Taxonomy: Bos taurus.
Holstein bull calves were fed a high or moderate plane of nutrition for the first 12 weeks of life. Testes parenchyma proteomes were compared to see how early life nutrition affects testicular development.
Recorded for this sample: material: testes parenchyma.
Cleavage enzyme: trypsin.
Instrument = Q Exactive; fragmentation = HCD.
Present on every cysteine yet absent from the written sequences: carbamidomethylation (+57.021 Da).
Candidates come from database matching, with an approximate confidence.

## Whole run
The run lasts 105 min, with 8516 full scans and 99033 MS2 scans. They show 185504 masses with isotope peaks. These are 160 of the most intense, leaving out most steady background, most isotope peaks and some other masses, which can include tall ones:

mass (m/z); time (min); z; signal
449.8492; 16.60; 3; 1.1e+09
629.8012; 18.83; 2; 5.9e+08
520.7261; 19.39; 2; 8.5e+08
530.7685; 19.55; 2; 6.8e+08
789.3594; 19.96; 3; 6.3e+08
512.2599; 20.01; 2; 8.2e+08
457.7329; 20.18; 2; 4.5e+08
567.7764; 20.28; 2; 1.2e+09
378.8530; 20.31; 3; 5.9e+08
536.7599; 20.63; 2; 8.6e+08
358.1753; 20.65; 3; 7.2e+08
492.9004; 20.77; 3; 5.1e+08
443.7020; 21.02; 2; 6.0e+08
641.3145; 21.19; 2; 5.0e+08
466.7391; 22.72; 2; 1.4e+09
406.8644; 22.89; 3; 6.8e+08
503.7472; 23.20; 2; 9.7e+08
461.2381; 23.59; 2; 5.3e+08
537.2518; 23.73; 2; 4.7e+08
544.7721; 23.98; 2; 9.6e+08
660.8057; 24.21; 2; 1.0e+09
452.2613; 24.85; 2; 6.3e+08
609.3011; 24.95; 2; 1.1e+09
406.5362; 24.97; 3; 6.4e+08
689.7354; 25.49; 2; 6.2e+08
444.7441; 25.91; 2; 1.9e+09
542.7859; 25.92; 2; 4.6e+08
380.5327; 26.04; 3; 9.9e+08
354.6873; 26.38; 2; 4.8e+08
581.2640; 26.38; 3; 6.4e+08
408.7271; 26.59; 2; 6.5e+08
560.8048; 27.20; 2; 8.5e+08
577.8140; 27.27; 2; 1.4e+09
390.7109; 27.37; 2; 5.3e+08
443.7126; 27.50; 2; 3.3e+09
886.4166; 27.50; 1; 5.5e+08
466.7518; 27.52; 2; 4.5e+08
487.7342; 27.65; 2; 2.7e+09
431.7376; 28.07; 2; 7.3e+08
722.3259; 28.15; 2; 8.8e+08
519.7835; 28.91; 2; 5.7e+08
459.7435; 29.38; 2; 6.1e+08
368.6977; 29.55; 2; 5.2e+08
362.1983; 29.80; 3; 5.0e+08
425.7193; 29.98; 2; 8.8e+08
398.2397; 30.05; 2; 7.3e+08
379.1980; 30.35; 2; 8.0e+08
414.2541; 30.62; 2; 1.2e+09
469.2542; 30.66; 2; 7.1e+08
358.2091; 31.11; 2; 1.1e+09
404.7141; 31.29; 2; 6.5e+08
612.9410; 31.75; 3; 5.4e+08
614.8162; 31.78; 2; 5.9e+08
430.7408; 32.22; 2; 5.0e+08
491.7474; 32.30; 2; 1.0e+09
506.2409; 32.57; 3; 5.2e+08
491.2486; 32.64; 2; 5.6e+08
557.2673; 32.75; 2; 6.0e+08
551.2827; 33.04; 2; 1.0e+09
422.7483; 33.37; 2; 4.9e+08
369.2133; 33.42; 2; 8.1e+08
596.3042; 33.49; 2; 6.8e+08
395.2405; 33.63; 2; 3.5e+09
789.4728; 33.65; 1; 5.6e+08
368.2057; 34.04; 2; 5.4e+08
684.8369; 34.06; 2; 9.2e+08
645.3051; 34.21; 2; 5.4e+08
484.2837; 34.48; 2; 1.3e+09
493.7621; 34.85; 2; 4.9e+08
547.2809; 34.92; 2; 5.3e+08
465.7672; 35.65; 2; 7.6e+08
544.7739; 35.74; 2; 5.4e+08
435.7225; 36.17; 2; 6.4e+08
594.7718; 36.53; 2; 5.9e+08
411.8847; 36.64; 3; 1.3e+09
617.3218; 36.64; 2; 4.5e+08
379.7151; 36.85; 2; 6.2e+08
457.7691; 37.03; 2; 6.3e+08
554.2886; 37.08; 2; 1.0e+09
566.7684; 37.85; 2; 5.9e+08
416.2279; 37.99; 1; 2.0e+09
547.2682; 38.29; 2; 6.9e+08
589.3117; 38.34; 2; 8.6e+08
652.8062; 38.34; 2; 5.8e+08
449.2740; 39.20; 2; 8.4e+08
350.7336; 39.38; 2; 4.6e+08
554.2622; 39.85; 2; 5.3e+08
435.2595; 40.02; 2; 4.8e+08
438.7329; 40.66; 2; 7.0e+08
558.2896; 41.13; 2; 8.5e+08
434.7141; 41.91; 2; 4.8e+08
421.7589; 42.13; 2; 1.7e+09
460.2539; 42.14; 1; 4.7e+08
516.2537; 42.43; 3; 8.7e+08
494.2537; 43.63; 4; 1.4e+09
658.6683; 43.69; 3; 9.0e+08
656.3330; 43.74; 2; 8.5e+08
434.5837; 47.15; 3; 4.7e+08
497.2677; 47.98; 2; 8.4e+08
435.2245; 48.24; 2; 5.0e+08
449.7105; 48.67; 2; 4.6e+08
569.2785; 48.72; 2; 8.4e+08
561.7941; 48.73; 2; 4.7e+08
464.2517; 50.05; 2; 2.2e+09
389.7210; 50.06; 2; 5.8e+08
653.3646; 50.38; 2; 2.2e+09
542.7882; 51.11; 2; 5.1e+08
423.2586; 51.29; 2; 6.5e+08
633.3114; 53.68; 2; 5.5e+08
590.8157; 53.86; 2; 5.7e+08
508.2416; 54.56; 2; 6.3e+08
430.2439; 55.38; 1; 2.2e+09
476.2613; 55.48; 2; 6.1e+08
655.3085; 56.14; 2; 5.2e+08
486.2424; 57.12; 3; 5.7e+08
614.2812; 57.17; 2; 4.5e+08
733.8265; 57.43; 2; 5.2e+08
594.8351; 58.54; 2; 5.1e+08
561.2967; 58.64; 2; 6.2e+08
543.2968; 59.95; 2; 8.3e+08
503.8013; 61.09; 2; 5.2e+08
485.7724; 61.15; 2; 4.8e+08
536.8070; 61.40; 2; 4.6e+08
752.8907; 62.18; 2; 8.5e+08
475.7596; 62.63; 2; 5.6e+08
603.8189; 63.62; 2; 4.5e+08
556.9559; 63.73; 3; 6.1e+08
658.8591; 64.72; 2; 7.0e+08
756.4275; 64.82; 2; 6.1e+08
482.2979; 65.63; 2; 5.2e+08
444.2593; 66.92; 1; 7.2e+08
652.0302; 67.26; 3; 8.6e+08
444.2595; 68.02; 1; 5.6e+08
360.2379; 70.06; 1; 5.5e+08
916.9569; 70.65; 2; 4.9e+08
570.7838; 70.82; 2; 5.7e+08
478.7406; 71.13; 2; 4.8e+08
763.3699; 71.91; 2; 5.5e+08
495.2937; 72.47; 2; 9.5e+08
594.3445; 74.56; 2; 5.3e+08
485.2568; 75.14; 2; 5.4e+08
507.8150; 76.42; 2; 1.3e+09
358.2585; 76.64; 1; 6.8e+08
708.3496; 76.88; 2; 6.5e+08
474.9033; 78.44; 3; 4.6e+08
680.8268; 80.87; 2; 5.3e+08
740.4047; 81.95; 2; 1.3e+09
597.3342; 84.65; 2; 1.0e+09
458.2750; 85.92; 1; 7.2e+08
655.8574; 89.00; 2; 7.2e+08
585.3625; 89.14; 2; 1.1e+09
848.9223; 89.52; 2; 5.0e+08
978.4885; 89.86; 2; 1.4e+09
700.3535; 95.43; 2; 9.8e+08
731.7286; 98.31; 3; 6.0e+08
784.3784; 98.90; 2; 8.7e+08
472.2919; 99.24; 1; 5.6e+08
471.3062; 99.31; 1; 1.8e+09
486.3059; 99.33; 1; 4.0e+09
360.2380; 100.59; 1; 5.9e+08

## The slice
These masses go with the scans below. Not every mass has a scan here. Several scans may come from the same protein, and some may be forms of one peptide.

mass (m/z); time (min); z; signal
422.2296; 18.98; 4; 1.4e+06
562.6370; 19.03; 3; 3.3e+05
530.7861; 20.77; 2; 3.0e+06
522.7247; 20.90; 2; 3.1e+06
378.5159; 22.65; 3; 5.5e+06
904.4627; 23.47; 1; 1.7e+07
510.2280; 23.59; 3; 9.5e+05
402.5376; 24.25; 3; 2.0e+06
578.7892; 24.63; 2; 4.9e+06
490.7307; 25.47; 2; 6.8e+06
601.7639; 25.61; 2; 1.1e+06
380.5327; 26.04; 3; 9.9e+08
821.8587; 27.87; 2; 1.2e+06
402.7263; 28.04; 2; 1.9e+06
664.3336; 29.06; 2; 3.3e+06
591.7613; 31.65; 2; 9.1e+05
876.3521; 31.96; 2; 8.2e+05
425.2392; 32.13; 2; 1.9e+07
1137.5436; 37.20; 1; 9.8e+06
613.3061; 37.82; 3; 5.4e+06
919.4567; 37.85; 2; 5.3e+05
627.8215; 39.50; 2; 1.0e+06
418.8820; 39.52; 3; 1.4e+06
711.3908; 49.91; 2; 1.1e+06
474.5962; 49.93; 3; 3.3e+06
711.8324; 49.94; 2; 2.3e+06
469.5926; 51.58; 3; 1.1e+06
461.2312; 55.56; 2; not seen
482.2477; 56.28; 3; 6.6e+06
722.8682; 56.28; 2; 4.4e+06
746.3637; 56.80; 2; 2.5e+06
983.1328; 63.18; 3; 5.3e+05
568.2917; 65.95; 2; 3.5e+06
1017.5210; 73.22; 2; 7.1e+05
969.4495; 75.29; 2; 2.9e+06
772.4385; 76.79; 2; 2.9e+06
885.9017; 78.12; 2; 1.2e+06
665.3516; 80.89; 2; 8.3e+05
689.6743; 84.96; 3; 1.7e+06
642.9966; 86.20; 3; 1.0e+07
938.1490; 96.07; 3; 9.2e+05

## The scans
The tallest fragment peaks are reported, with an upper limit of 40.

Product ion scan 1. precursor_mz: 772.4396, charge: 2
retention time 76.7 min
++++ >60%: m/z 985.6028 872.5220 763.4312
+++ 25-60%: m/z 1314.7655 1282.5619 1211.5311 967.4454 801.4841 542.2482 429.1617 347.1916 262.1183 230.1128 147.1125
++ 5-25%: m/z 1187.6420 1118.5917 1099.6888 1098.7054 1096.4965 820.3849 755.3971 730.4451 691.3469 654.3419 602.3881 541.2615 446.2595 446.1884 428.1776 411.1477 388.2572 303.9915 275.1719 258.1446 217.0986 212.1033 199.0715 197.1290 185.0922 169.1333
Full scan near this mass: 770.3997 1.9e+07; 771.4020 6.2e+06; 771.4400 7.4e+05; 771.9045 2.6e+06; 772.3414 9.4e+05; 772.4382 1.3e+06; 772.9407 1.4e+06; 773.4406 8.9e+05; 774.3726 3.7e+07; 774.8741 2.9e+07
Peaks accounted for: {"y1": 147.11, "y2": 275.17, "y3": 388.26, "y5": 602.39, "y6": 730.45, "y7": 801.48, "y8": 872.52, "y9": 985.60, "y12": 1314.77, "b2": 230.11, "b4": 446.19, "y2-NH3": 258.14, "b2-H2O": 212.10, "b4-H2O": 428.18, "b4-NH3": 429.16, "b5-H2O": 541.26, "b5-NH3": 542.25, "b6-H2O": 654.34, "prec-H2O²⁺": 763.43}
Potential peptides:
* QTSEILAAQTLLQK (99%)
Source protein: Uveal autoantigen with coiled-coil domains and ankyrin repeats protein (UACA, Q8HYY4)
Probable second peptide in the scan: FNADEFENMVAEK (2+, m/z 772.34): b2 262.12, y3 347.19, y4 446.26, y6 691.35, y7 820.38, y9 1096.50, y10 1211.53, y11 1282.56

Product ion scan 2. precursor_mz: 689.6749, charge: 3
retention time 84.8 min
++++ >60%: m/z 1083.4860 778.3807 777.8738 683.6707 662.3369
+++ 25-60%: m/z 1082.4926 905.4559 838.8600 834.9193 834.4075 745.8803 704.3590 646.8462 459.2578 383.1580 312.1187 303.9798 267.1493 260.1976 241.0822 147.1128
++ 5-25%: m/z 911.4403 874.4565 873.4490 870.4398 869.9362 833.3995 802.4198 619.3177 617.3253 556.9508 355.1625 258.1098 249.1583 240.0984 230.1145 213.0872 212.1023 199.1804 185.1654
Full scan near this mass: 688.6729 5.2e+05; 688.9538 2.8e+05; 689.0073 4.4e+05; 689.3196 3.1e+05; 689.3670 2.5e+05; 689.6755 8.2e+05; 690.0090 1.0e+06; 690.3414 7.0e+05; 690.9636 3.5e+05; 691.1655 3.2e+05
Peaks accounted for: {"y1": 147.11, "y2": 260.20, "y10²⁺": 646.85, "y11²⁺": 704.36, "y12²⁺": 777.87, "y14²⁺": 869.94, "y15²⁺": 905.46, "b2": 258.11, "y12-CH4SO²⁺": 745.88, "b2-H2O": 240.10, "b2-NH3": 241.08, "b3-NH3": 312.12, "b4-NH3": 383.16, "b14-H2O²⁺": 838.86, "a2": 230.11, "prec-H2O³⁺": 683.67, "y12²⁺ M+1": 778.38, "y14²⁺ M+1": 870.44}
Potential peptides:
* QEAAIM(ox)DYNRDIEEILK (99%)
Source protein: Laminin subunit gamma-1 (LAMC1, F1MD77)

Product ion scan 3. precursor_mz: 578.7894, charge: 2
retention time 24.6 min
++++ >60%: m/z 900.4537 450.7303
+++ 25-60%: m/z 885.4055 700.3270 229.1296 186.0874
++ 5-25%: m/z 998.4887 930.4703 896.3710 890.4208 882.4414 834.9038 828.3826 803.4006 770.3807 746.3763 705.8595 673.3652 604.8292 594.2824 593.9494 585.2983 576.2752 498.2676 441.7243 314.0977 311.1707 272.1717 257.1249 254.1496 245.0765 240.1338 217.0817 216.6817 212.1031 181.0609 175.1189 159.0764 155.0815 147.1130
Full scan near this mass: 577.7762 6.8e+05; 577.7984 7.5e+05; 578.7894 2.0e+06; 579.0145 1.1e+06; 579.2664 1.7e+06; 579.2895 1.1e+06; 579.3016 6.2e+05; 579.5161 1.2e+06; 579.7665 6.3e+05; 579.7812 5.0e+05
Peaks accounted for: {"y1": 175.12, "y5": 576.28, "y7": 746.38, "y8": 803.40, "y9": 900.45, "y9²⁺": 450.73, "b3": 186.09, "b4": 257.12, "y9-H2O": 882.44, "y9-H2O²⁺": 441.72, "a4": 229.13, "int. PG": 155.08, "int. GT": 159.08, "int. PGG": 212.10}
Potential peptides:
* GAGAPGGLGTQDR (99%)
Source protein: Tankyrase 1 binding protein 1 (TNKS1BP1, A0A3Q1N4H7)

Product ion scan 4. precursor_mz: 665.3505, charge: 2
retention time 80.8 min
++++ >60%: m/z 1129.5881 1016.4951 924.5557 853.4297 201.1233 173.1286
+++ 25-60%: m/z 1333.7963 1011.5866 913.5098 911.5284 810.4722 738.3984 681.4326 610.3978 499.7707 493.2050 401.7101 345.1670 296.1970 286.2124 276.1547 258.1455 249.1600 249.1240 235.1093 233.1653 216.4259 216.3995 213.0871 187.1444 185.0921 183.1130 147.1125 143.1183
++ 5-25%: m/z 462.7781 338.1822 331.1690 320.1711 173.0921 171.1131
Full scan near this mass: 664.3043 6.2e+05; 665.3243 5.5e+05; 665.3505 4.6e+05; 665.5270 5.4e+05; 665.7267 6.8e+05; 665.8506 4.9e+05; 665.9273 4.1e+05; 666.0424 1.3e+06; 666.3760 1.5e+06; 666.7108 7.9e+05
Peaks accounted for: {"y1": 147.11, "y6": 738.40, "y7": 853.43, "y8": 1016.50, "y9": 1129.59, "b2": 201.12, "b2-H2O": 183.11, "b3-H2O": 296.20, "a2": 173.13, "a3": 286.21}
Potential peptides:
* VTLYDYDLLSK (99%)
Source protein: Dysferlin (DYSF, A6QQP7)

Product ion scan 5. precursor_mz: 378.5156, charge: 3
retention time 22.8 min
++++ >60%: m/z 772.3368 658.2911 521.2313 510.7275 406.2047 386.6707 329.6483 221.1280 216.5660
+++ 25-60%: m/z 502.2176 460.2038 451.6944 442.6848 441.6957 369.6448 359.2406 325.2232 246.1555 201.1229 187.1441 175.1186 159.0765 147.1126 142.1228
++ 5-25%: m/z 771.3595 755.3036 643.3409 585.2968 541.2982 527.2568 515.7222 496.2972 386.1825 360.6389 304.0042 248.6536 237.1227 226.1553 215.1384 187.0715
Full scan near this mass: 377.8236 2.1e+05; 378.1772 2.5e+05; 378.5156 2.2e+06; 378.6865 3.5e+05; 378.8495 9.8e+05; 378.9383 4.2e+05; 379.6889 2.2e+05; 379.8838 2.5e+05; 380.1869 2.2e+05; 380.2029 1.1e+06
Peaks accounted for: {"y1": 175.12, "y4": 406.20, "y5": 521.23, "y6": 658.29, "y6²⁺": 329.65, "y7": 772.34, "y7²⁺": 386.67, "y8²⁺": 460.20, "y9²⁺": 510.73, "b2": 215.14, "y7-NH3": 755.30, "y8-NH3²⁺": 451.69, "y9-NH3²⁺": 502.22, "a2": 187.14}
Potential peptides:
* LTFNHDGSSR (99%)
Source protein: Tankyrase 1 binding protein 1 (TNKS1BP1, A0A3Q1N4H7)

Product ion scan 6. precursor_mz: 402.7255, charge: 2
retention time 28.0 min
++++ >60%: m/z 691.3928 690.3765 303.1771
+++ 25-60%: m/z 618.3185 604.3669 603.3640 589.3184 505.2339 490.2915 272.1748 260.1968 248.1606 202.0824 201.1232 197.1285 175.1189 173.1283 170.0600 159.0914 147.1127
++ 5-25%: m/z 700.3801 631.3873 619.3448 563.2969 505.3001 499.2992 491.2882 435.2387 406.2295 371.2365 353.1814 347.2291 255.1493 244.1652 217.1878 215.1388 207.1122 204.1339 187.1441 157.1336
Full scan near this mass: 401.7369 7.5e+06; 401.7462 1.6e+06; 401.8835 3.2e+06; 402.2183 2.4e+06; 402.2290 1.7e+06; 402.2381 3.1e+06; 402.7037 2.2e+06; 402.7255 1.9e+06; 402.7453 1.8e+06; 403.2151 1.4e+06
Peaks accounted for: {"y1": 147.11, "y2": 260.20, "y4": 490.29, "b2": 202.08}
Potential peptides:
* SNITELK (75%)
* none of these (25%)
Source protein: Uveal autoantigen with coiled-coil domains and ankyrin repeats protein (UACA, Q8HYY4), if the peptide is right

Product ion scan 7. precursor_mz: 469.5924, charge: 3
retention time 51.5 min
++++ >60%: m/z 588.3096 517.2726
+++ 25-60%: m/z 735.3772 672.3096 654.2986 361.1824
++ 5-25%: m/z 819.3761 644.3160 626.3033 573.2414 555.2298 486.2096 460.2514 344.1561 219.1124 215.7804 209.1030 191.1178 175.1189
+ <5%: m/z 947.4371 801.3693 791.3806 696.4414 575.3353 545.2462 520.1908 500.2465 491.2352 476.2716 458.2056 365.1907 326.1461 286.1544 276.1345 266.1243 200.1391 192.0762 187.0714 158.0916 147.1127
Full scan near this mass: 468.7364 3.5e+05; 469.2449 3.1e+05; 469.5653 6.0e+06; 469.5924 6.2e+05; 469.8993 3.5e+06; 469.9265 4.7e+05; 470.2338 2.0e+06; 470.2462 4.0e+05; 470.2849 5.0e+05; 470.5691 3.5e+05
Peaks accounted for: {"y1": 147.11, "y4": 476.27, "b2": 266.12, "b3": 365.19, "b5": 575.34}
Potential peptides:
* QHVPLEQVESLK (90%)
Source protein: Uveal autoantigen with coiled-coil domains and ankyrin repeats protein (UACA, Q8HYY4)

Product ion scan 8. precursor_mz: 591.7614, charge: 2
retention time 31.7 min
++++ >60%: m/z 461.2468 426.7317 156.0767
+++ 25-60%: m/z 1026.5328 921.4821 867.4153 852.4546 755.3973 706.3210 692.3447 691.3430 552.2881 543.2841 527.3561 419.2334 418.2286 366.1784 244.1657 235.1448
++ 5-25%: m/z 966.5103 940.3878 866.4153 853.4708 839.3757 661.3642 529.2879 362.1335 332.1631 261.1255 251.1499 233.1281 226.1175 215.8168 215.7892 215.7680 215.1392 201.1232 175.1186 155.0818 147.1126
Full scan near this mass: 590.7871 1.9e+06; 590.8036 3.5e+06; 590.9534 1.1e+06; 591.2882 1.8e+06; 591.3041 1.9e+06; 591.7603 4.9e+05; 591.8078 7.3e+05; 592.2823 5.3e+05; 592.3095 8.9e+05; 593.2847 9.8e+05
Peaks accounted for: {"y1": 175.12, "y5": 706.32, "y7": 940.39, "a2": 215.14}
Potential peptides:
* ELSM(ox)CELER (90%)
Source protein: Uveal autoantigen with coiled-coil domains and ankyrin repeats protein (UACA, Q8HYY4)

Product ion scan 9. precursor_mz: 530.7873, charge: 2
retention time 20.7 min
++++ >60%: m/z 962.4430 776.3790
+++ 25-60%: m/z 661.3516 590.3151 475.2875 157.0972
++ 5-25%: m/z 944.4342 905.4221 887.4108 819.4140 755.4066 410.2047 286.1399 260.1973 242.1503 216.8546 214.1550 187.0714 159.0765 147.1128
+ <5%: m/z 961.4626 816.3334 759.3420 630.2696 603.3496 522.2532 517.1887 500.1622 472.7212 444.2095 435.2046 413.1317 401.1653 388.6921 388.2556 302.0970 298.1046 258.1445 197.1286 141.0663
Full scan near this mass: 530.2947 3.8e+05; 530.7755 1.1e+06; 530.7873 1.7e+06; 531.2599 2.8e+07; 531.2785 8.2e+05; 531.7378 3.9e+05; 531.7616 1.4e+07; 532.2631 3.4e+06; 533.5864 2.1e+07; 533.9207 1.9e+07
Peaks accounted for: {"y1": 147.11, "y5": 603.35, "y7": 819.41, "b2": 242.15, "a2": 214.16}
Potential peptides:
* LQSEIQNTK (35%)
* LQSQTENLK (20%)
* none of these (45%)
Source protein: Uveal autoantigen with coiled-coil domains and ankyrin repeats protein (UACA, Q8HYY4), if the peptide is right
Probable second peptide in the scan: VGENADSQIK (2+, m/z 530.77): b2 157.10, y2 260.20, b3 286.14, y3 388.26, y4 475.29, y5 590.32, y6 661.35, y9 961.46

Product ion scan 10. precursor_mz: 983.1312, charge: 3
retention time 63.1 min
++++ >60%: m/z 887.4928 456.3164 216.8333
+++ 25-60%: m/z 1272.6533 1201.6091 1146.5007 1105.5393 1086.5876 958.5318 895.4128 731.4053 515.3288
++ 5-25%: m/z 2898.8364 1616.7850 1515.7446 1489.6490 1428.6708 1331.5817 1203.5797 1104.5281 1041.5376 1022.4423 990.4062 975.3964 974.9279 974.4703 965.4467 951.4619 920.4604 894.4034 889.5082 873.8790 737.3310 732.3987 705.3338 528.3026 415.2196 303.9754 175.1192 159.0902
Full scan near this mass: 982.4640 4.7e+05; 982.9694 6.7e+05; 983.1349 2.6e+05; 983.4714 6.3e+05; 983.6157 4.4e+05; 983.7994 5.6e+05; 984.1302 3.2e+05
Peaks accounted for: {"y1": 175.12, "y5": 515.33, "y7": 731.41, "y9": 887.49, "y10": 958.53, "y11": 1086.59, "y12": 1201.61, "y13": 1272.65, "y15": 1515.74, "y16": 1616.79, "b10": 990.41, "b12": 1146.50, "b14": 1331.58, "b16": 1489.65, "b18²⁺": 873.88, "b21-NH3²⁺": 1022.44, "immonium W": 159.09}
Potential peptides:
* AGSSSEAREDGVGQTGWADQAGVTDAGLVR (90%)
Source protein: Tankyrase 1 binding protein 1 (TNKS1BP1, A0A3Q1N4H7)

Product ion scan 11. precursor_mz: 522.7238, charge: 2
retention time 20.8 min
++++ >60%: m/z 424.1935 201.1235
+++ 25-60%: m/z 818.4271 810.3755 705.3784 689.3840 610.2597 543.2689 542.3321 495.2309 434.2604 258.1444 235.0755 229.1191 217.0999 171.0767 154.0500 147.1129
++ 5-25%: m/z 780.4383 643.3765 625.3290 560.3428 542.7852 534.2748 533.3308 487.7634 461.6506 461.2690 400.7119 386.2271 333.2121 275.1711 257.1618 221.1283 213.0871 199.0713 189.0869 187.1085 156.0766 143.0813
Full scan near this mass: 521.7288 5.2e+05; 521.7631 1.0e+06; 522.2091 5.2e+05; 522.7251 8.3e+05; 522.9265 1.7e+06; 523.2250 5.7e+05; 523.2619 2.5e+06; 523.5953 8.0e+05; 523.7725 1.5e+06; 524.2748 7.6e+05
Peaks accounted for: no assignments
Potential peptides: unidentified

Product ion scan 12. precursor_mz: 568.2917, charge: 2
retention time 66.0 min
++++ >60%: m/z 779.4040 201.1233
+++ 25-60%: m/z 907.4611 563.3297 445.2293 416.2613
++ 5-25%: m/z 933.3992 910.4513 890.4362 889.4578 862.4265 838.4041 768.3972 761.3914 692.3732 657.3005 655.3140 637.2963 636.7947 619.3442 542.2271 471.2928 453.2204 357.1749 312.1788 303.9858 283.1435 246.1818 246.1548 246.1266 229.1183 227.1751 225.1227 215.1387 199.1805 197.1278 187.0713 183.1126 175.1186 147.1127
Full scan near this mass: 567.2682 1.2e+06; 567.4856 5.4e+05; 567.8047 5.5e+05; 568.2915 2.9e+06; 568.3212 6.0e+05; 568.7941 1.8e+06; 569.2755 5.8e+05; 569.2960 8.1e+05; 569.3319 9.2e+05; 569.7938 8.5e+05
Peaks accounted for: {"y1": 175.12, "y2": 246.15, "y4": 416.26, "y5": 563.33, "y6": 692.37, "y7": 779.40, "y8": 907.46, "b2": 229.12, "b3": 357.17, "y7-H2O": 761.39, "y8-H2O": 889.46, "y8-H2O²⁺": 445.23, "a2": 201.12}
Potential peptides:
* DLQSEFGIAR (99%)
Source protein: Tankyrase 1 binding protein 1 (TNKS1BP1, A0A3Q1N4H7)

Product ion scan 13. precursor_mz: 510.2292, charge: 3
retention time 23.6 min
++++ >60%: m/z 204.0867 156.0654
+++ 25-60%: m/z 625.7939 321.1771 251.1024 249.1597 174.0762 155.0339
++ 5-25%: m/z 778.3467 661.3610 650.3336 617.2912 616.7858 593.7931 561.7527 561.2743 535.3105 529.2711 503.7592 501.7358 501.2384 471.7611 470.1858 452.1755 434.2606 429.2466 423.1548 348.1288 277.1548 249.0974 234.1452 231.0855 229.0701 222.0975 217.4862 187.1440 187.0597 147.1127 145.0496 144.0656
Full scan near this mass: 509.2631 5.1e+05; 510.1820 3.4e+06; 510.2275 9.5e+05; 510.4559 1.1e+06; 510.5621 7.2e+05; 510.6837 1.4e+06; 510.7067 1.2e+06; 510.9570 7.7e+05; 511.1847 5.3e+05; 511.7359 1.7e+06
Peaks accounted for: {"y1": 147.11, "y8²⁺": 503.76, "y9²⁺": 561.27, "y10²⁺": 625.79, "y8-CH4SO²⁺": 471.76, "y9-CH4SO²⁺": 529.27, "y10-CH4SO²⁺": 593.79, "y10-H2O²⁺": 616.79, "y10-NH3²⁺": 617.29, "a2": 251.10}
Potential peptides:
* DYEDLRDDM(ox)RGK (90%)
Source protein: Laminin subunit gamma-1 (LAMC1, F1MD77)

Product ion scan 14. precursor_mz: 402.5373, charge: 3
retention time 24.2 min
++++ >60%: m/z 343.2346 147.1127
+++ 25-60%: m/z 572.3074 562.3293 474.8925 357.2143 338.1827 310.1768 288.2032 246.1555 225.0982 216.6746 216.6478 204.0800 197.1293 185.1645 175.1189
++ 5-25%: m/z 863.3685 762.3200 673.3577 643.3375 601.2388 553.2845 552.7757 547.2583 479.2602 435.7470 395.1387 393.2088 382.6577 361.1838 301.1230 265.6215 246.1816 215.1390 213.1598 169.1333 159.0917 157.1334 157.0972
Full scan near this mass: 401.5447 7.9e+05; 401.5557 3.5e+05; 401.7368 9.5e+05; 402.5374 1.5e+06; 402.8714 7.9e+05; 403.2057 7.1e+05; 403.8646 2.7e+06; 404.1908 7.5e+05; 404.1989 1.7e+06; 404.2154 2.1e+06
Peaks accounted for: {"y1": 147.11, "y2": 246.18, "y3": 343.23, "y7²⁺": 435.75, "y8²⁺": 479.26, "y9²⁺": 552.78, "b5": 601.24, "b5²⁺": 301.12, "b6²⁺": 382.66, "b7": 863.37}
Potential peptides:
* TM(ox)SHQYVPVK (99%)
Source protein: Uveal autoantigen with coiled-coil domains and ankyrin repeats protein (UACA, Q8HYY4)

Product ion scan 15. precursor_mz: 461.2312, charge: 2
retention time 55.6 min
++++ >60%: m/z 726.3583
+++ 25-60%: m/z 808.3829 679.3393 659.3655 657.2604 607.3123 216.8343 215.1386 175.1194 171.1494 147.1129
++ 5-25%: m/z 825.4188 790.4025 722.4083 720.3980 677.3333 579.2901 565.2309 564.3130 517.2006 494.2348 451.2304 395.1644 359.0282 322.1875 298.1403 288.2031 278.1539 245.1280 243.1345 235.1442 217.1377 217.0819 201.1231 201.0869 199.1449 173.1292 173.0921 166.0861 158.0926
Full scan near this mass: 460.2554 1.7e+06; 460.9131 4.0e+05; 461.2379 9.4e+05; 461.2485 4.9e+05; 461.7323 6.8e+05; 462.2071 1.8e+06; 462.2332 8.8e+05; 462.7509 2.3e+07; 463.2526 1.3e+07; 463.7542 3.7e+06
Peaks accounted for: {"y1": 175.12, "y2": 288.20, "y5": 677.33, "y6": 790.40, "b2": 245.13, "y1-NH3": 158.09, "a2": 217.14}
Potential peptides:
* MLMEELR (90%)
Source protein: N-acetyl-D-glucosamine kinase (NAGK, Q3SZM9)

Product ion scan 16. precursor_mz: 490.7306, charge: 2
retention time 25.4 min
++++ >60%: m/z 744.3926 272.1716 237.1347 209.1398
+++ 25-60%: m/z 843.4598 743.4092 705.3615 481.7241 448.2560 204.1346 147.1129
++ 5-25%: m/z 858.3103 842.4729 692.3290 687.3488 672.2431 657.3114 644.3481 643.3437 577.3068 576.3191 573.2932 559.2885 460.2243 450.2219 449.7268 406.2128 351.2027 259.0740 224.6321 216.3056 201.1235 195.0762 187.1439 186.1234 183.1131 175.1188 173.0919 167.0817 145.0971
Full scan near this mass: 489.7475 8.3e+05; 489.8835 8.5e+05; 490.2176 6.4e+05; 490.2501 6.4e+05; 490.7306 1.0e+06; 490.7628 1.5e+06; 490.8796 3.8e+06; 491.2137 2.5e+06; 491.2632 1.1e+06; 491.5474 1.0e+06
Peaks accounted for: {"y1": 147.11, "y3": 406.21, "y5": 576.32, "y6": 705.36, "y5-NH3": 559.29, "y6-H2O": 687.35, "b2-NH3": 259.07, "prec-H2O²⁺": 481.72}
Potential peptides:
* QM(ox)EGICVK (99%)
Source protein: Protein disulfide isomerase CRELD1 (CRELD1, Q5EA46)

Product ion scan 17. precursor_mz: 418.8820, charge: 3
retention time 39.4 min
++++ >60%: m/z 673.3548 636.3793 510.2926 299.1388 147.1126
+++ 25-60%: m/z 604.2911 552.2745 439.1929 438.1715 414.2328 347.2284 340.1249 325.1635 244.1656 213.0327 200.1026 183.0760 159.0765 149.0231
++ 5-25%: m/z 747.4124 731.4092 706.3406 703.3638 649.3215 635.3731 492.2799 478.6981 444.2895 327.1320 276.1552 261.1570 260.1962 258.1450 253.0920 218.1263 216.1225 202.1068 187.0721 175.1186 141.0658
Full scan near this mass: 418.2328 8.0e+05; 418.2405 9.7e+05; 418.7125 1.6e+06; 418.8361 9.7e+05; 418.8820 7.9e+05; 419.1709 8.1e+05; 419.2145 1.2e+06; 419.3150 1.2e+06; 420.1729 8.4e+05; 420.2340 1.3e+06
Peaks accounted for: {"y1": 147.11, "y2": 261.16, "y5": 604.29, "y6": 703.36, "b3": 340.12, "b4": 439.19, "b5": 552.27}
Potential peptides:
* SHDVIVDDLNK (99%)
Source protein: Uveal autoantigen with coiled-coil domains and ankyrin repeats protein (UACA, Q8HYY4)

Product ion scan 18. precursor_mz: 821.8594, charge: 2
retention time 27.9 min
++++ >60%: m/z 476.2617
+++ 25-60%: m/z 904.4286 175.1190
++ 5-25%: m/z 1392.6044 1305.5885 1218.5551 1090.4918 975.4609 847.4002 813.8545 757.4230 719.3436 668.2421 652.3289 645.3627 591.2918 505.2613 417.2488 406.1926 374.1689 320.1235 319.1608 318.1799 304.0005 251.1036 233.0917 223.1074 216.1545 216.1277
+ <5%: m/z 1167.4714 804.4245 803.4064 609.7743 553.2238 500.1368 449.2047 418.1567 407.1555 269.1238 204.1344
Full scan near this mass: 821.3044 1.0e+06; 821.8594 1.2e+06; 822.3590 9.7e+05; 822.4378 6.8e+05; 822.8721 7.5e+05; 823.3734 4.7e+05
Peaks accounted for: {"y1": 175.12, "y4": 476.26, "y5": 591.29, "y6": 719.34, "y7": 847.40, "y8": 904.43, "y9": 975.46, "y10": 1090.49, "y11": 1218.56, "y11²⁺": 609.77, "y12": 1305.59, "y13": 1392.60, "b2": 251.10, "b5": 553.22, "b6": 668.24, "b11": 1167.47, "b2-H2O": 233.09, "b3-H2O": 320.12, "b4-H2O": 407.16, "a2": 223.11, "int. SSQD": 418.16}
Potential peptides:
* YSSSQDAGQQDPGFR (99%)
Source protein: Tankyrase 1 binding protein 1 (TNKS1BP1, A0A3Q1N4H7)

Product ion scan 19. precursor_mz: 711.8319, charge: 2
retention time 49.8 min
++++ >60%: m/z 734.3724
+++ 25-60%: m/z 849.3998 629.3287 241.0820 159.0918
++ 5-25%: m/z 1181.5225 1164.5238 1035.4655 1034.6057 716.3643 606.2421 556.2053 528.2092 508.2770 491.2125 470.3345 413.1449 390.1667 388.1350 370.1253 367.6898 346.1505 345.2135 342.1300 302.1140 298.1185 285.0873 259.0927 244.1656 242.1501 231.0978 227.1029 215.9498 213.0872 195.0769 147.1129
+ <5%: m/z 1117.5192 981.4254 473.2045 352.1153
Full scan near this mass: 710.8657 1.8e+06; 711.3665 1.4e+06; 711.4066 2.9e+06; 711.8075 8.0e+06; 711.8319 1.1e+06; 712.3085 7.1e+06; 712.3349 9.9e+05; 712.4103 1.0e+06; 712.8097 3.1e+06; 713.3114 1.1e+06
Peaks accounted for: {"y1": 147.11, "y7²⁺": 491.21, "y9": 1181.52, "b2": 242.15, "y9-CH4SO": 1117.52, "immonium W": 159.09}
Potential peptides:
* IQSLNWEEM(ox)EK (50%)
* none of these (50%)
Source protein: Proteasome assembly chaperone 2 (PSMG2, Q2NL24), if the peptide is right
Probable second peptide in the scan: EEEWDPEYTPK (2+, m/z 711.81): y2 244.17, b2 259.09, y3 345.21, b3 388.14, y4 508.28, y6 734.37, y7 849.40, y9 1164.52

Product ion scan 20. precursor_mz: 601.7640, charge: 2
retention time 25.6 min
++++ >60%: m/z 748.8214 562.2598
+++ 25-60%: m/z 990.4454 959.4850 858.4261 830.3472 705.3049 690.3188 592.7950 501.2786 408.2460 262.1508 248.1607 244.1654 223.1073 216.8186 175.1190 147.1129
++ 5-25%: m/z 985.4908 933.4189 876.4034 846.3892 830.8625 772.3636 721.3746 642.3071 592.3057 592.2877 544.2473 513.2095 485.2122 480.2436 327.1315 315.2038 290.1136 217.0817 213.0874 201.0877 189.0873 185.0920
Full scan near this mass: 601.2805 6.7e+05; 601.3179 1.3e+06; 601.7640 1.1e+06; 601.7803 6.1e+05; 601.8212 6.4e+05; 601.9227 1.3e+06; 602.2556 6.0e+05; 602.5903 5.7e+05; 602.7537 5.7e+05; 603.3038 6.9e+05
Peaks accounted for: {"y1": 175.12, "y2": 262.15, "y6": 562.26, "y7": 690.32, "y8": 876.40, "y9": 933.42, "y10": 990.45, "y11²⁺": 544.25, "b2": 213.09, "b4": 327.13, "b5": 513.21, "a2": 185.09, "a5": 485.21}
Potential peptides:
* DPGGWQGGADSR (99%)
Source protein: Tankyrase 1 binding protein 1 (TNKS1BP1, A0A3Q1N4H7)

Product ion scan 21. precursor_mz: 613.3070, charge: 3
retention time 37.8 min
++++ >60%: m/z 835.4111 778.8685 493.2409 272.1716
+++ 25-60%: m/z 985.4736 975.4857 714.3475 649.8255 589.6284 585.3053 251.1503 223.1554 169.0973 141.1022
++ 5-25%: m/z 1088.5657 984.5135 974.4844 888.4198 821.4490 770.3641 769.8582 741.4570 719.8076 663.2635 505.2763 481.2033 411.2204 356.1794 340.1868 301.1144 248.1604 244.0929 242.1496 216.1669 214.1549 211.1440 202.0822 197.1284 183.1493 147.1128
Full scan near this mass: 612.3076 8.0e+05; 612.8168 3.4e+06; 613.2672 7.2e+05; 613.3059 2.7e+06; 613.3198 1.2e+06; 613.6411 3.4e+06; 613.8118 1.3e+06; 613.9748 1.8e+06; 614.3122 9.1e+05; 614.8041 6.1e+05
Peaks accounted for: {"y2": 272.17, "y12²⁺": 585.31, "y13²⁺": 649.83, "y14²⁺": 714.35, "y15²⁺": 778.87, "y16²⁺": 835.41, "y17³⁺": 589.63, "b2": 169.10, "b4": 411.22, "y15-H2O²⁺": 769.86, "a2": 141.10, "int. PL-CO": 183.15, "int. PL": 211.14, "int. GAD": 244.09, "int. PLE": 340.19, "y15-H2O²⁺ M+1": 770.36}
Potential peptides:
* APLEEEGAAAGADRVEPR (90%)
Source protein: Tankyrase 1 binding protein 1 (TNKS1BP1, A0A3Q1N4H7)

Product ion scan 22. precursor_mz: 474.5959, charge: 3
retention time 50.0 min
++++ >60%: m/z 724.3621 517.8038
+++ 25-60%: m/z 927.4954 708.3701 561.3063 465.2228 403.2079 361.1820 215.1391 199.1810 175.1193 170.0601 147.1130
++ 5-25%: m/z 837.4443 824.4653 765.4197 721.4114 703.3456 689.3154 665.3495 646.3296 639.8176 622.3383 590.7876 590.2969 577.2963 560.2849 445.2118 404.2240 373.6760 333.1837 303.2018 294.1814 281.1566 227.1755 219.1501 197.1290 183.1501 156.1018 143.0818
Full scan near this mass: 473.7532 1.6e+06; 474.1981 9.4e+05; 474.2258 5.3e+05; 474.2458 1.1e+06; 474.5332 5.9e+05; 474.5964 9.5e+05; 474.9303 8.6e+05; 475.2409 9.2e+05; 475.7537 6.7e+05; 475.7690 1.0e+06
Peaks accounted for: {"y1": 147.11, "y7": 824.47, "y9²⁺": 517.80, "y7-NH3²⁺": 404.22}
Potential peptides:
* NSSVPLAEHLQVK (90%)
Source protein: Uveal autoantigen with coiled-coil domains and ankyrin repeats protein (UACA, Q8HYY4)

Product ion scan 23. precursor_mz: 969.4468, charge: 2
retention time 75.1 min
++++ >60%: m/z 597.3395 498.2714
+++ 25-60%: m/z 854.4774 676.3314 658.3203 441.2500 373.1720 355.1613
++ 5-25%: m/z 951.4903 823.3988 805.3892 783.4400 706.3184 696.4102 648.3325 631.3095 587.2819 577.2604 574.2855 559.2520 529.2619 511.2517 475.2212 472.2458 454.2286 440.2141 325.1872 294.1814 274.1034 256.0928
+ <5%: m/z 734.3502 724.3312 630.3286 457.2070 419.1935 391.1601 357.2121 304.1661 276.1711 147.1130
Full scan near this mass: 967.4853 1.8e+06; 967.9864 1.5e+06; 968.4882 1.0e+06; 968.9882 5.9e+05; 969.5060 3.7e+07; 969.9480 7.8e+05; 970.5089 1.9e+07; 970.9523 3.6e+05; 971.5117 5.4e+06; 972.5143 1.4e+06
Peaks accounted for: {"y1": 147.11}
Potential peptides:
* EGGVGQTDWSGAEAGEFLK (60%)
* none of these (40%)
Source protein: Tankyrase 1 binding protein 1 (TNKS1BP1, A0A3Q1N4H7), if the peptide is right

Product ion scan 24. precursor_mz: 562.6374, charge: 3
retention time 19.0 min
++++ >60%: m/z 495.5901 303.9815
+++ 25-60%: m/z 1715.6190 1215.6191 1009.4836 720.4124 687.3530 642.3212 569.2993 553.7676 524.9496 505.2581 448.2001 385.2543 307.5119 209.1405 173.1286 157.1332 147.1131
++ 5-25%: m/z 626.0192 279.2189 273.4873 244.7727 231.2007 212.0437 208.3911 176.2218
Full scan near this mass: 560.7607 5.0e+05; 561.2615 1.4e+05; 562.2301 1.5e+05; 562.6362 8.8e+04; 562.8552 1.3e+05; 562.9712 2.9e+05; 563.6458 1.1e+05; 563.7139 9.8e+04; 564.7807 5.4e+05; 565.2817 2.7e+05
Peaks accounted for: {"y1": 147.11, "y8": 1009.48, "y8²⁺": 505.26, "y9²⁺": 569.30, "y11²⁺": 687.35, "a2": 157.13}
Potential peptides:
* LAQHVKPEEHEQLK (90%)
Source protein: Uveal autoantigen with coiled-coil domains and ankyrin repeats protein (UACA, Q8HYY4)

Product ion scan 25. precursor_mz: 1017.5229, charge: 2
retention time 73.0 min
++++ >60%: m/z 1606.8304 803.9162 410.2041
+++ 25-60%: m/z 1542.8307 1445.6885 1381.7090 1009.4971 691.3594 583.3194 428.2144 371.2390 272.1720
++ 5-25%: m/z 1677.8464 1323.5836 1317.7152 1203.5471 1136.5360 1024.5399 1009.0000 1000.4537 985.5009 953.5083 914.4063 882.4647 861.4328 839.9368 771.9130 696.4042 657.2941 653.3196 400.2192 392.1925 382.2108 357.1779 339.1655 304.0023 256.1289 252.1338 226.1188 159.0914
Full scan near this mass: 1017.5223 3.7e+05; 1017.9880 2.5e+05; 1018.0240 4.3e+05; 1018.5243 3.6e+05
Peaks accounted for: {"y2": 272.17, "y3": 371.24, "y5": 583.32, "y6": 696.40, "y8": 882.46, "y9": 953.51, "y10": 1024.54, "y13": 1381.71, "y13²⁺": 691.36, "y15": 1606.83, "y15²⁺": 803.92, "y16": 1677.85, "b3": 256.13, "b4": 357.18, "b5": 428.21, "b7": 653.32, "y13-CH4SO": 1317.72, "y15-CH4SO": 1542.83, "y15-CH4SO²⁺": 771.91, "b4-H2O": 339.17, "b5-H2O": 410.20, "a5": 400.22, "prec-NH3²⁺": 1009.00, "int. PQ": 226.12, "prec-NH3²⁺ M+1": 1009.50}
Potential peptides:
* SPATAPQPLM(ox)AAGELPDVPR (99%)
Source protein: Tankyrase 1 binding protein 1 (TNKS1BP1, A0A3Q1N4H7)

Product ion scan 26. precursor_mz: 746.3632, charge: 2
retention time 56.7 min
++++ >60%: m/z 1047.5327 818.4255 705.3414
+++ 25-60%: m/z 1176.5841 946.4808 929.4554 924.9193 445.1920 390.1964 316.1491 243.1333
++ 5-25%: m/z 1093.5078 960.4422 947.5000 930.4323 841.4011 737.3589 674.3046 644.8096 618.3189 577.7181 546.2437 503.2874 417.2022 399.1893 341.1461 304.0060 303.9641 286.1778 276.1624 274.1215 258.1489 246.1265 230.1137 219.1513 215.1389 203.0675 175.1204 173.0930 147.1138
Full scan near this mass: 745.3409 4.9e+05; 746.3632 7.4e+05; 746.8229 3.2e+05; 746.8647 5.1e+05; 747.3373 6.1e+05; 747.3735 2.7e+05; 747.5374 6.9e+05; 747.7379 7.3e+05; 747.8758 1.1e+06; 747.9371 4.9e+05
Peaks accounted for: {"y1": 147.11, "y3": 390.20, "y4": 503.29, "y5": 618.32, "y6": 705.34, "y7": 818.43, "y8": 946.48, "y9": 1047.53, "y10": 1176.58, "b2": 203.07, "b3": 316.15, "b4": 445.19, "b5": 546.24, "b6": 674.30, "y2-H2O": 258.15, "y8-NH3": 929.46, "a4": 417.20, "prec-H2O²⁺": 737.36, "int. LE-CO": 215.14, "int. TQ": 230.11, "int. LE": 243.13}
Potential peptides:
* SDLETQISDLNEK (99%)
Source protein: Uveal autoantigen with coiled-coil domains and ankyrin repeats protein (UACA, Q8HYY4)

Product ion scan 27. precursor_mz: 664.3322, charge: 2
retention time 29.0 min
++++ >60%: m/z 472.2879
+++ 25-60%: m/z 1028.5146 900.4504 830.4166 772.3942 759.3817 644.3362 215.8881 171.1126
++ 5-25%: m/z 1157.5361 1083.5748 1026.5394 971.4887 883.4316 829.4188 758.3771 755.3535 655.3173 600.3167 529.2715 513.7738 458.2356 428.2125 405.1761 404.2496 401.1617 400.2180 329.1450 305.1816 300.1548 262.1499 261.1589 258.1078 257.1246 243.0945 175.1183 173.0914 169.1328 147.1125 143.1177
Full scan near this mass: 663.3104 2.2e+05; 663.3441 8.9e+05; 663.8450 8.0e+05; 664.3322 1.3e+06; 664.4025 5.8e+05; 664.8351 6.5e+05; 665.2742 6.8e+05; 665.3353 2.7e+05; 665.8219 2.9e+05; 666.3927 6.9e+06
Peaks accounted for: {"y1": 175.12, "y2": 262.15, "y4": 472.29, "y6": 644.34, "y7": 772.39, "y8": 900.45, "y9": 971.49, "y10": 1028.51, "b2": 171.11, "b3": 300.15, "b5": 428.21, "y8-NH3": 883.43, "a2": 143.12, "a5": 400.22, "int. QQ": 257.12, "int. AEG": 258.11, "int. AEGA": 329.15}
Potential peptides:
* VAEGAQQGDPLSR (99%)
Source protein: N-acetyl-D-glucosamine kinase (NAGK, Q3SZM9)
Probable second peptide in the scan: TAAGPVASAAAPGER (2+, m/z 663.34): b2 173.09, y4 458.24, y5 529.27, y8 758.38, y9 829.42

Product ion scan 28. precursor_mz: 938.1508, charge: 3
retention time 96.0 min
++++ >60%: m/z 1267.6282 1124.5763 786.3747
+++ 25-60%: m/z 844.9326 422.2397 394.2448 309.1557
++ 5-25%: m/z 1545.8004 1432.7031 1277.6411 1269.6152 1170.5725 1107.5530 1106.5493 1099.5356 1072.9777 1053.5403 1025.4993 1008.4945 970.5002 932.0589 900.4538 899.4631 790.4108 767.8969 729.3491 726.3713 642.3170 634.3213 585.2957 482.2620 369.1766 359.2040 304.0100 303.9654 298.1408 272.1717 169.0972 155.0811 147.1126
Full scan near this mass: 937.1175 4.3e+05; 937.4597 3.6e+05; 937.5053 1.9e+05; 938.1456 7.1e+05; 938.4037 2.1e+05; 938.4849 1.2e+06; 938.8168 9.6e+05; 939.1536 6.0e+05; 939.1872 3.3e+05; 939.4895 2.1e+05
Peaks accounted for: {"y2": 272.17, "y3": 359.20, "y5": 585.30, "y6": 642.32, "y7": 729.35, "y8": 786.37, "y9": 899.46, "y10": 970.50, "y11": 1099.54, "y12": 1170.57, "y13": 1267.63, "y13²⁺": 634.32, "y16²⁺": 767.90, "y18²⁺": 844.93, "b10": 1053.54, "b11": 1124.58, "b15": 1432.70, "b16": 1545.80, "y20-NH3²⁺": 900.45, "b11-H2O": 1106.55, "b11-NH3": 1107.55, "int. PG": 155.08, "int. AP": 169.10, "int. PAE": 298.14, "int. PGPG": 309.16, "int. PAEA": 369.18, "int. PGPGL": 422.24, "int. PAEAL": 482.26}
Potential peptides:
* VPWVTLENGGAPGPGLPAEALGSGPESPR (99%)
Source protein: Tankyrase 1 binding protein 1 (TNKS1BP1, A0A3Q1N4H7)

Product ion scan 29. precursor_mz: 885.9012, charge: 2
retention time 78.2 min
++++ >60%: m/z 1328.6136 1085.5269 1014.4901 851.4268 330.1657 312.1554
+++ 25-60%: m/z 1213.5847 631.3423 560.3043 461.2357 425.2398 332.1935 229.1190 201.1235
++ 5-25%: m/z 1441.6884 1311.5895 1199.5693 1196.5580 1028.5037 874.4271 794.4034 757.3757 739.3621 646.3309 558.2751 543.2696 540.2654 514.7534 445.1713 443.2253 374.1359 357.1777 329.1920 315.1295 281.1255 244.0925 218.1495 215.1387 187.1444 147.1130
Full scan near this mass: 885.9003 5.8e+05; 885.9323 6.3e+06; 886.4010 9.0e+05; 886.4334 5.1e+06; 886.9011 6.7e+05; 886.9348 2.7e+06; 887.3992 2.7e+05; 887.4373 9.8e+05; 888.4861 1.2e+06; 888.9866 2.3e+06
Peaks accounted for: {"y1": 147.11, "y4": 560.30, "b6": 739.36, "y4-NH3": 543.27}
Potential peptides:
* CIHQSLEDNNRCPK (25%)
* none of these (75%)
Source protein: E3 ubiquitin-protein ligase COP1 (COP1, A2VE77), if the peptide is right
Probable second peptide in the scan: DLTLDQAYGYAVENAK (2+, m/z 885.93): y2 218.15, b2 229.12, b3 330.17, y3 332.19, y4 461.24, b5 558.28, y6 631.34, b7 757.38, y7 794.40, y8 851.43, y9 1014.49, y10 1085.53, y11 1213.58, y12 1328.61, y13 1441.69

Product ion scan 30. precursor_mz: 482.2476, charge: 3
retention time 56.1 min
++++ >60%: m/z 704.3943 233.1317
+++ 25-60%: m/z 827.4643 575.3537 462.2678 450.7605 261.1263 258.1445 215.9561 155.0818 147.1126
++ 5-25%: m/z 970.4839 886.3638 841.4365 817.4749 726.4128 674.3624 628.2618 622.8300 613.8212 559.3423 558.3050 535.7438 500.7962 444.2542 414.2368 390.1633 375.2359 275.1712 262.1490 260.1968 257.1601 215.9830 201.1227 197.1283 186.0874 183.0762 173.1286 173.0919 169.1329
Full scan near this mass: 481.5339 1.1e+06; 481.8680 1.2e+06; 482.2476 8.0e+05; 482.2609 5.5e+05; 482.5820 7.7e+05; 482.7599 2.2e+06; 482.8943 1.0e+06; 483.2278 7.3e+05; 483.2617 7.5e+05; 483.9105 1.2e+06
Peaks accounted for: {"y1": 147.11, "y2": 275.17, "y7²⁺": 444.25, "y8²⁺": 500.80, "y9²⁺": 558.31, "y10²⁺": 622.83, "y2-H2O": 257.16, "y2-NH3": 258.14, "y10-H2O²⁺": 613.82, "b2-H2O": 183.08, "a2": 173.09}
Potential peptides:
* EAEDLDRLIDQK (99%)
Source protein: Laminin subunit gamma-1 (LAMC1, F1MD77)

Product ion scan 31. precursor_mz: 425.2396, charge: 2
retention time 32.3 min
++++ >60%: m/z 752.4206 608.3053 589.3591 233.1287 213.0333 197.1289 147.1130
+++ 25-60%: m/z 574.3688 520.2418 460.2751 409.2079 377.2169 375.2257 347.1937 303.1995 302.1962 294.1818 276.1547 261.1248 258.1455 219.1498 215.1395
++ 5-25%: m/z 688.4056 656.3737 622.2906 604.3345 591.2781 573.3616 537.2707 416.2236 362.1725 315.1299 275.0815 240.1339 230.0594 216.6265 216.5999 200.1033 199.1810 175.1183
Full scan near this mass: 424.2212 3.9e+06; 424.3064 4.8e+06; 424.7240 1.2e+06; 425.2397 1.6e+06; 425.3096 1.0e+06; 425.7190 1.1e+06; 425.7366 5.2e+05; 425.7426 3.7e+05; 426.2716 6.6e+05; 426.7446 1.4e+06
Peaks accounted for: {"y1": 147.11, "y2": 276.15, "y3": 375.23, "y5": 589.36, "y6": 752.42, "b2": 261.12, "b3": 362.17, "y2-H2O": 258.15, "a2": 233.13}
Potential peptides:
* PYTIVEK (99%)
Source protein: NADH dehydrogenase [ubiquinone] 1 beta subcomplex subunit 6 (NDUFB6, Q02367)

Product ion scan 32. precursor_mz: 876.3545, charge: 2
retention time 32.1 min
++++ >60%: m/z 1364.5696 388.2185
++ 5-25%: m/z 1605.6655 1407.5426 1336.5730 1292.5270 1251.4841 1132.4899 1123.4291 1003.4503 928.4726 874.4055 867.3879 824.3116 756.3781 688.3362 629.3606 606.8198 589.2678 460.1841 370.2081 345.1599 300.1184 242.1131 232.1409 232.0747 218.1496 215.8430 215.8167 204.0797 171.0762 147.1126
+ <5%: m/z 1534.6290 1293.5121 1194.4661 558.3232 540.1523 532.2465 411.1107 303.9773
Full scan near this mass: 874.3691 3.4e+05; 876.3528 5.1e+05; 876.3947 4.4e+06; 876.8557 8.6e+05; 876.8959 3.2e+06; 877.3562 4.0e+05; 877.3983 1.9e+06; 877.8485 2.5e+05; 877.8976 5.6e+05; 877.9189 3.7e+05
Peaks accounted for: {"y2": 232.14, "y5": 532.25, "y6": 589.27, "y7": 688.34, "y9": 874.41, "y10": 1003.45, "y11": 1132.49, "y12": 1292.53, "y13": 1407.54, "b2": 232.07, "b3": 345.16, "b4": 460.18, "a2": 204.08}
Potential peptides:
* CALDCEEGEVGGQDGR (99%)
Source protein: Tankyrase 1 binding protein 1 (TNKS1BP1, A0A3Q1N4H7)

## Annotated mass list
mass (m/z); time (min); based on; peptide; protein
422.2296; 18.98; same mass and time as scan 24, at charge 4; LAQHVKPEEHEQLK; UACA
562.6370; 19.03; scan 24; LAQHVKPEEHEQLK; UACA
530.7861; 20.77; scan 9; LQSEIQNTK (only a guess); UACA, if the peptide is right
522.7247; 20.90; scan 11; not assigned; -
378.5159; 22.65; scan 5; LTFNHDGSSR; TNKS1BP1
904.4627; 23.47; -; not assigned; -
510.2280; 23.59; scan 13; DYEDLRDDM(ox)RGK; LAMC1
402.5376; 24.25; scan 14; TM(ox)SHQYVPVK; UACA
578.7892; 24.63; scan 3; GAGAPGGLGTQDR; TNKS1BP1
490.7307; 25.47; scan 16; QM(ox)EGICVK; CRELD1
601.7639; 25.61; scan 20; DPGGWQGGADSR; TNKS1BP1
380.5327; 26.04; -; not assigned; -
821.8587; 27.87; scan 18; YSSSQDAGQQDPGFR; TNKS1BP1
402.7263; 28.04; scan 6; SNITELK (uncertain); UACA, if the peptide is right
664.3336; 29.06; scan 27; VAEGAQQGDPLSR; NAGK
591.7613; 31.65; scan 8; ELSM(ox)CELER; UACA
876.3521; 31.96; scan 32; CALDCEEGEVGGQDGR; TNKS1BP1
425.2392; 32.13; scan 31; PYTIVEK; NDUFB6
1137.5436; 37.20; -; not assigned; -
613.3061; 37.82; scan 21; APLEEEGAAAGADRVEPR; TNKS1BP1
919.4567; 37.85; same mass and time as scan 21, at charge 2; APLEEEGAAAGADRVEPR; TNKS1BP1
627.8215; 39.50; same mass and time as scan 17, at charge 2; SHDVIVDDLNK; UACA
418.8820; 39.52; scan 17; SHDVIVDDLNK; UACA
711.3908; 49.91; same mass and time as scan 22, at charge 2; NSSVPLAEHLQVK; UACA
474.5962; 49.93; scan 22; NSSVPLAEHLQVK; UACA
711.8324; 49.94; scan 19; IQSLNWEEM(ox)EK (uncertain); PSMG2, if the peptide is right
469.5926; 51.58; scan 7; QHVPLEQVESLK; UACA
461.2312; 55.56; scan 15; MLMEELR; NAGK
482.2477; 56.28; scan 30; EAEDLDRLIDQK; LAMC1
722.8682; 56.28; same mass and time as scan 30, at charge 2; EAEDLDRLIDQK; LAMC1
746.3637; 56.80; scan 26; SDLETQISDLNEK; UACA
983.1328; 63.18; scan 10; AGSSSEAREDGVGQTGWADQAGVTDAGLVR; TNKS1BP1
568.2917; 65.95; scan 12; DLQSEFGIAR; TNKS1BP1
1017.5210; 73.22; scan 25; SPATAPQPLM(ox)AAGELPDVPR; TNKS1BP1
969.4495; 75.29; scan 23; EGGVGQTDWSGAEAGEFLK (uncertain); TNKS1BP1, if the peptide is right
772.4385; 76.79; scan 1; QTSEILAAQTLLQK; UACA
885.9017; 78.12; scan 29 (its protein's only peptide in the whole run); CIHQSLEDNNRCPK (only a guess); COP1, if the peptide is right (rests on one peptide)
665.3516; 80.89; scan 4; VTLYDYDLLSK; DYSF
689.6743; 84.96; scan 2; QEAAIM(ox)DYNRDIEEILK; LAMC1
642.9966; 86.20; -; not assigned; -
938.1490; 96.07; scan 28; VPWVTLENGGAPGPGLPAEALGSGPESPR; TNKS1BP1

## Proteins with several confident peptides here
- Scans 1, 7, 8, 14, 17, 22, 24 and 26: 8 peptides of Uveal autoantigen with coiled-coil domains and ankyrin repeats protein (UACA, Q8HYY4). These scans cover residues 579-587, 663-676, 741-751, 839-848, 1081-1106, 1146-1158 and 1219-1231 of its 1401 residues. Scans 6 and 9 may belong here too.
- Scans 2, 13 and 30: 3 peptides of Laminin subunit gamma-1 (LAMC1, F1MD77). These scans cover residues 1291-1302, 1305-1316 and 1567-1583 of its 1608 residues.
- Scans 3, 5, 10, 12, 18, 20, 21, 25, 28 and 32: 10 peptides of Tankyrase 1 binding protein 1 (TNKS1BP1, A0A3Q1N4H7). These scans cover residues 187-196, 269-297, 376-395, 832-841, 899-927, 1040-1054, 1141-1152, 1265-1294 and 1537-1554 of its 1774 residues. Scan 23 may belong here too.
- Scans 15 and 27: 2 peptides of N-acetyl-D-glucosamine kinase (NAGK, Q3SZM9). These scans cover residues 86-92 and 220-232 of its 344 residues.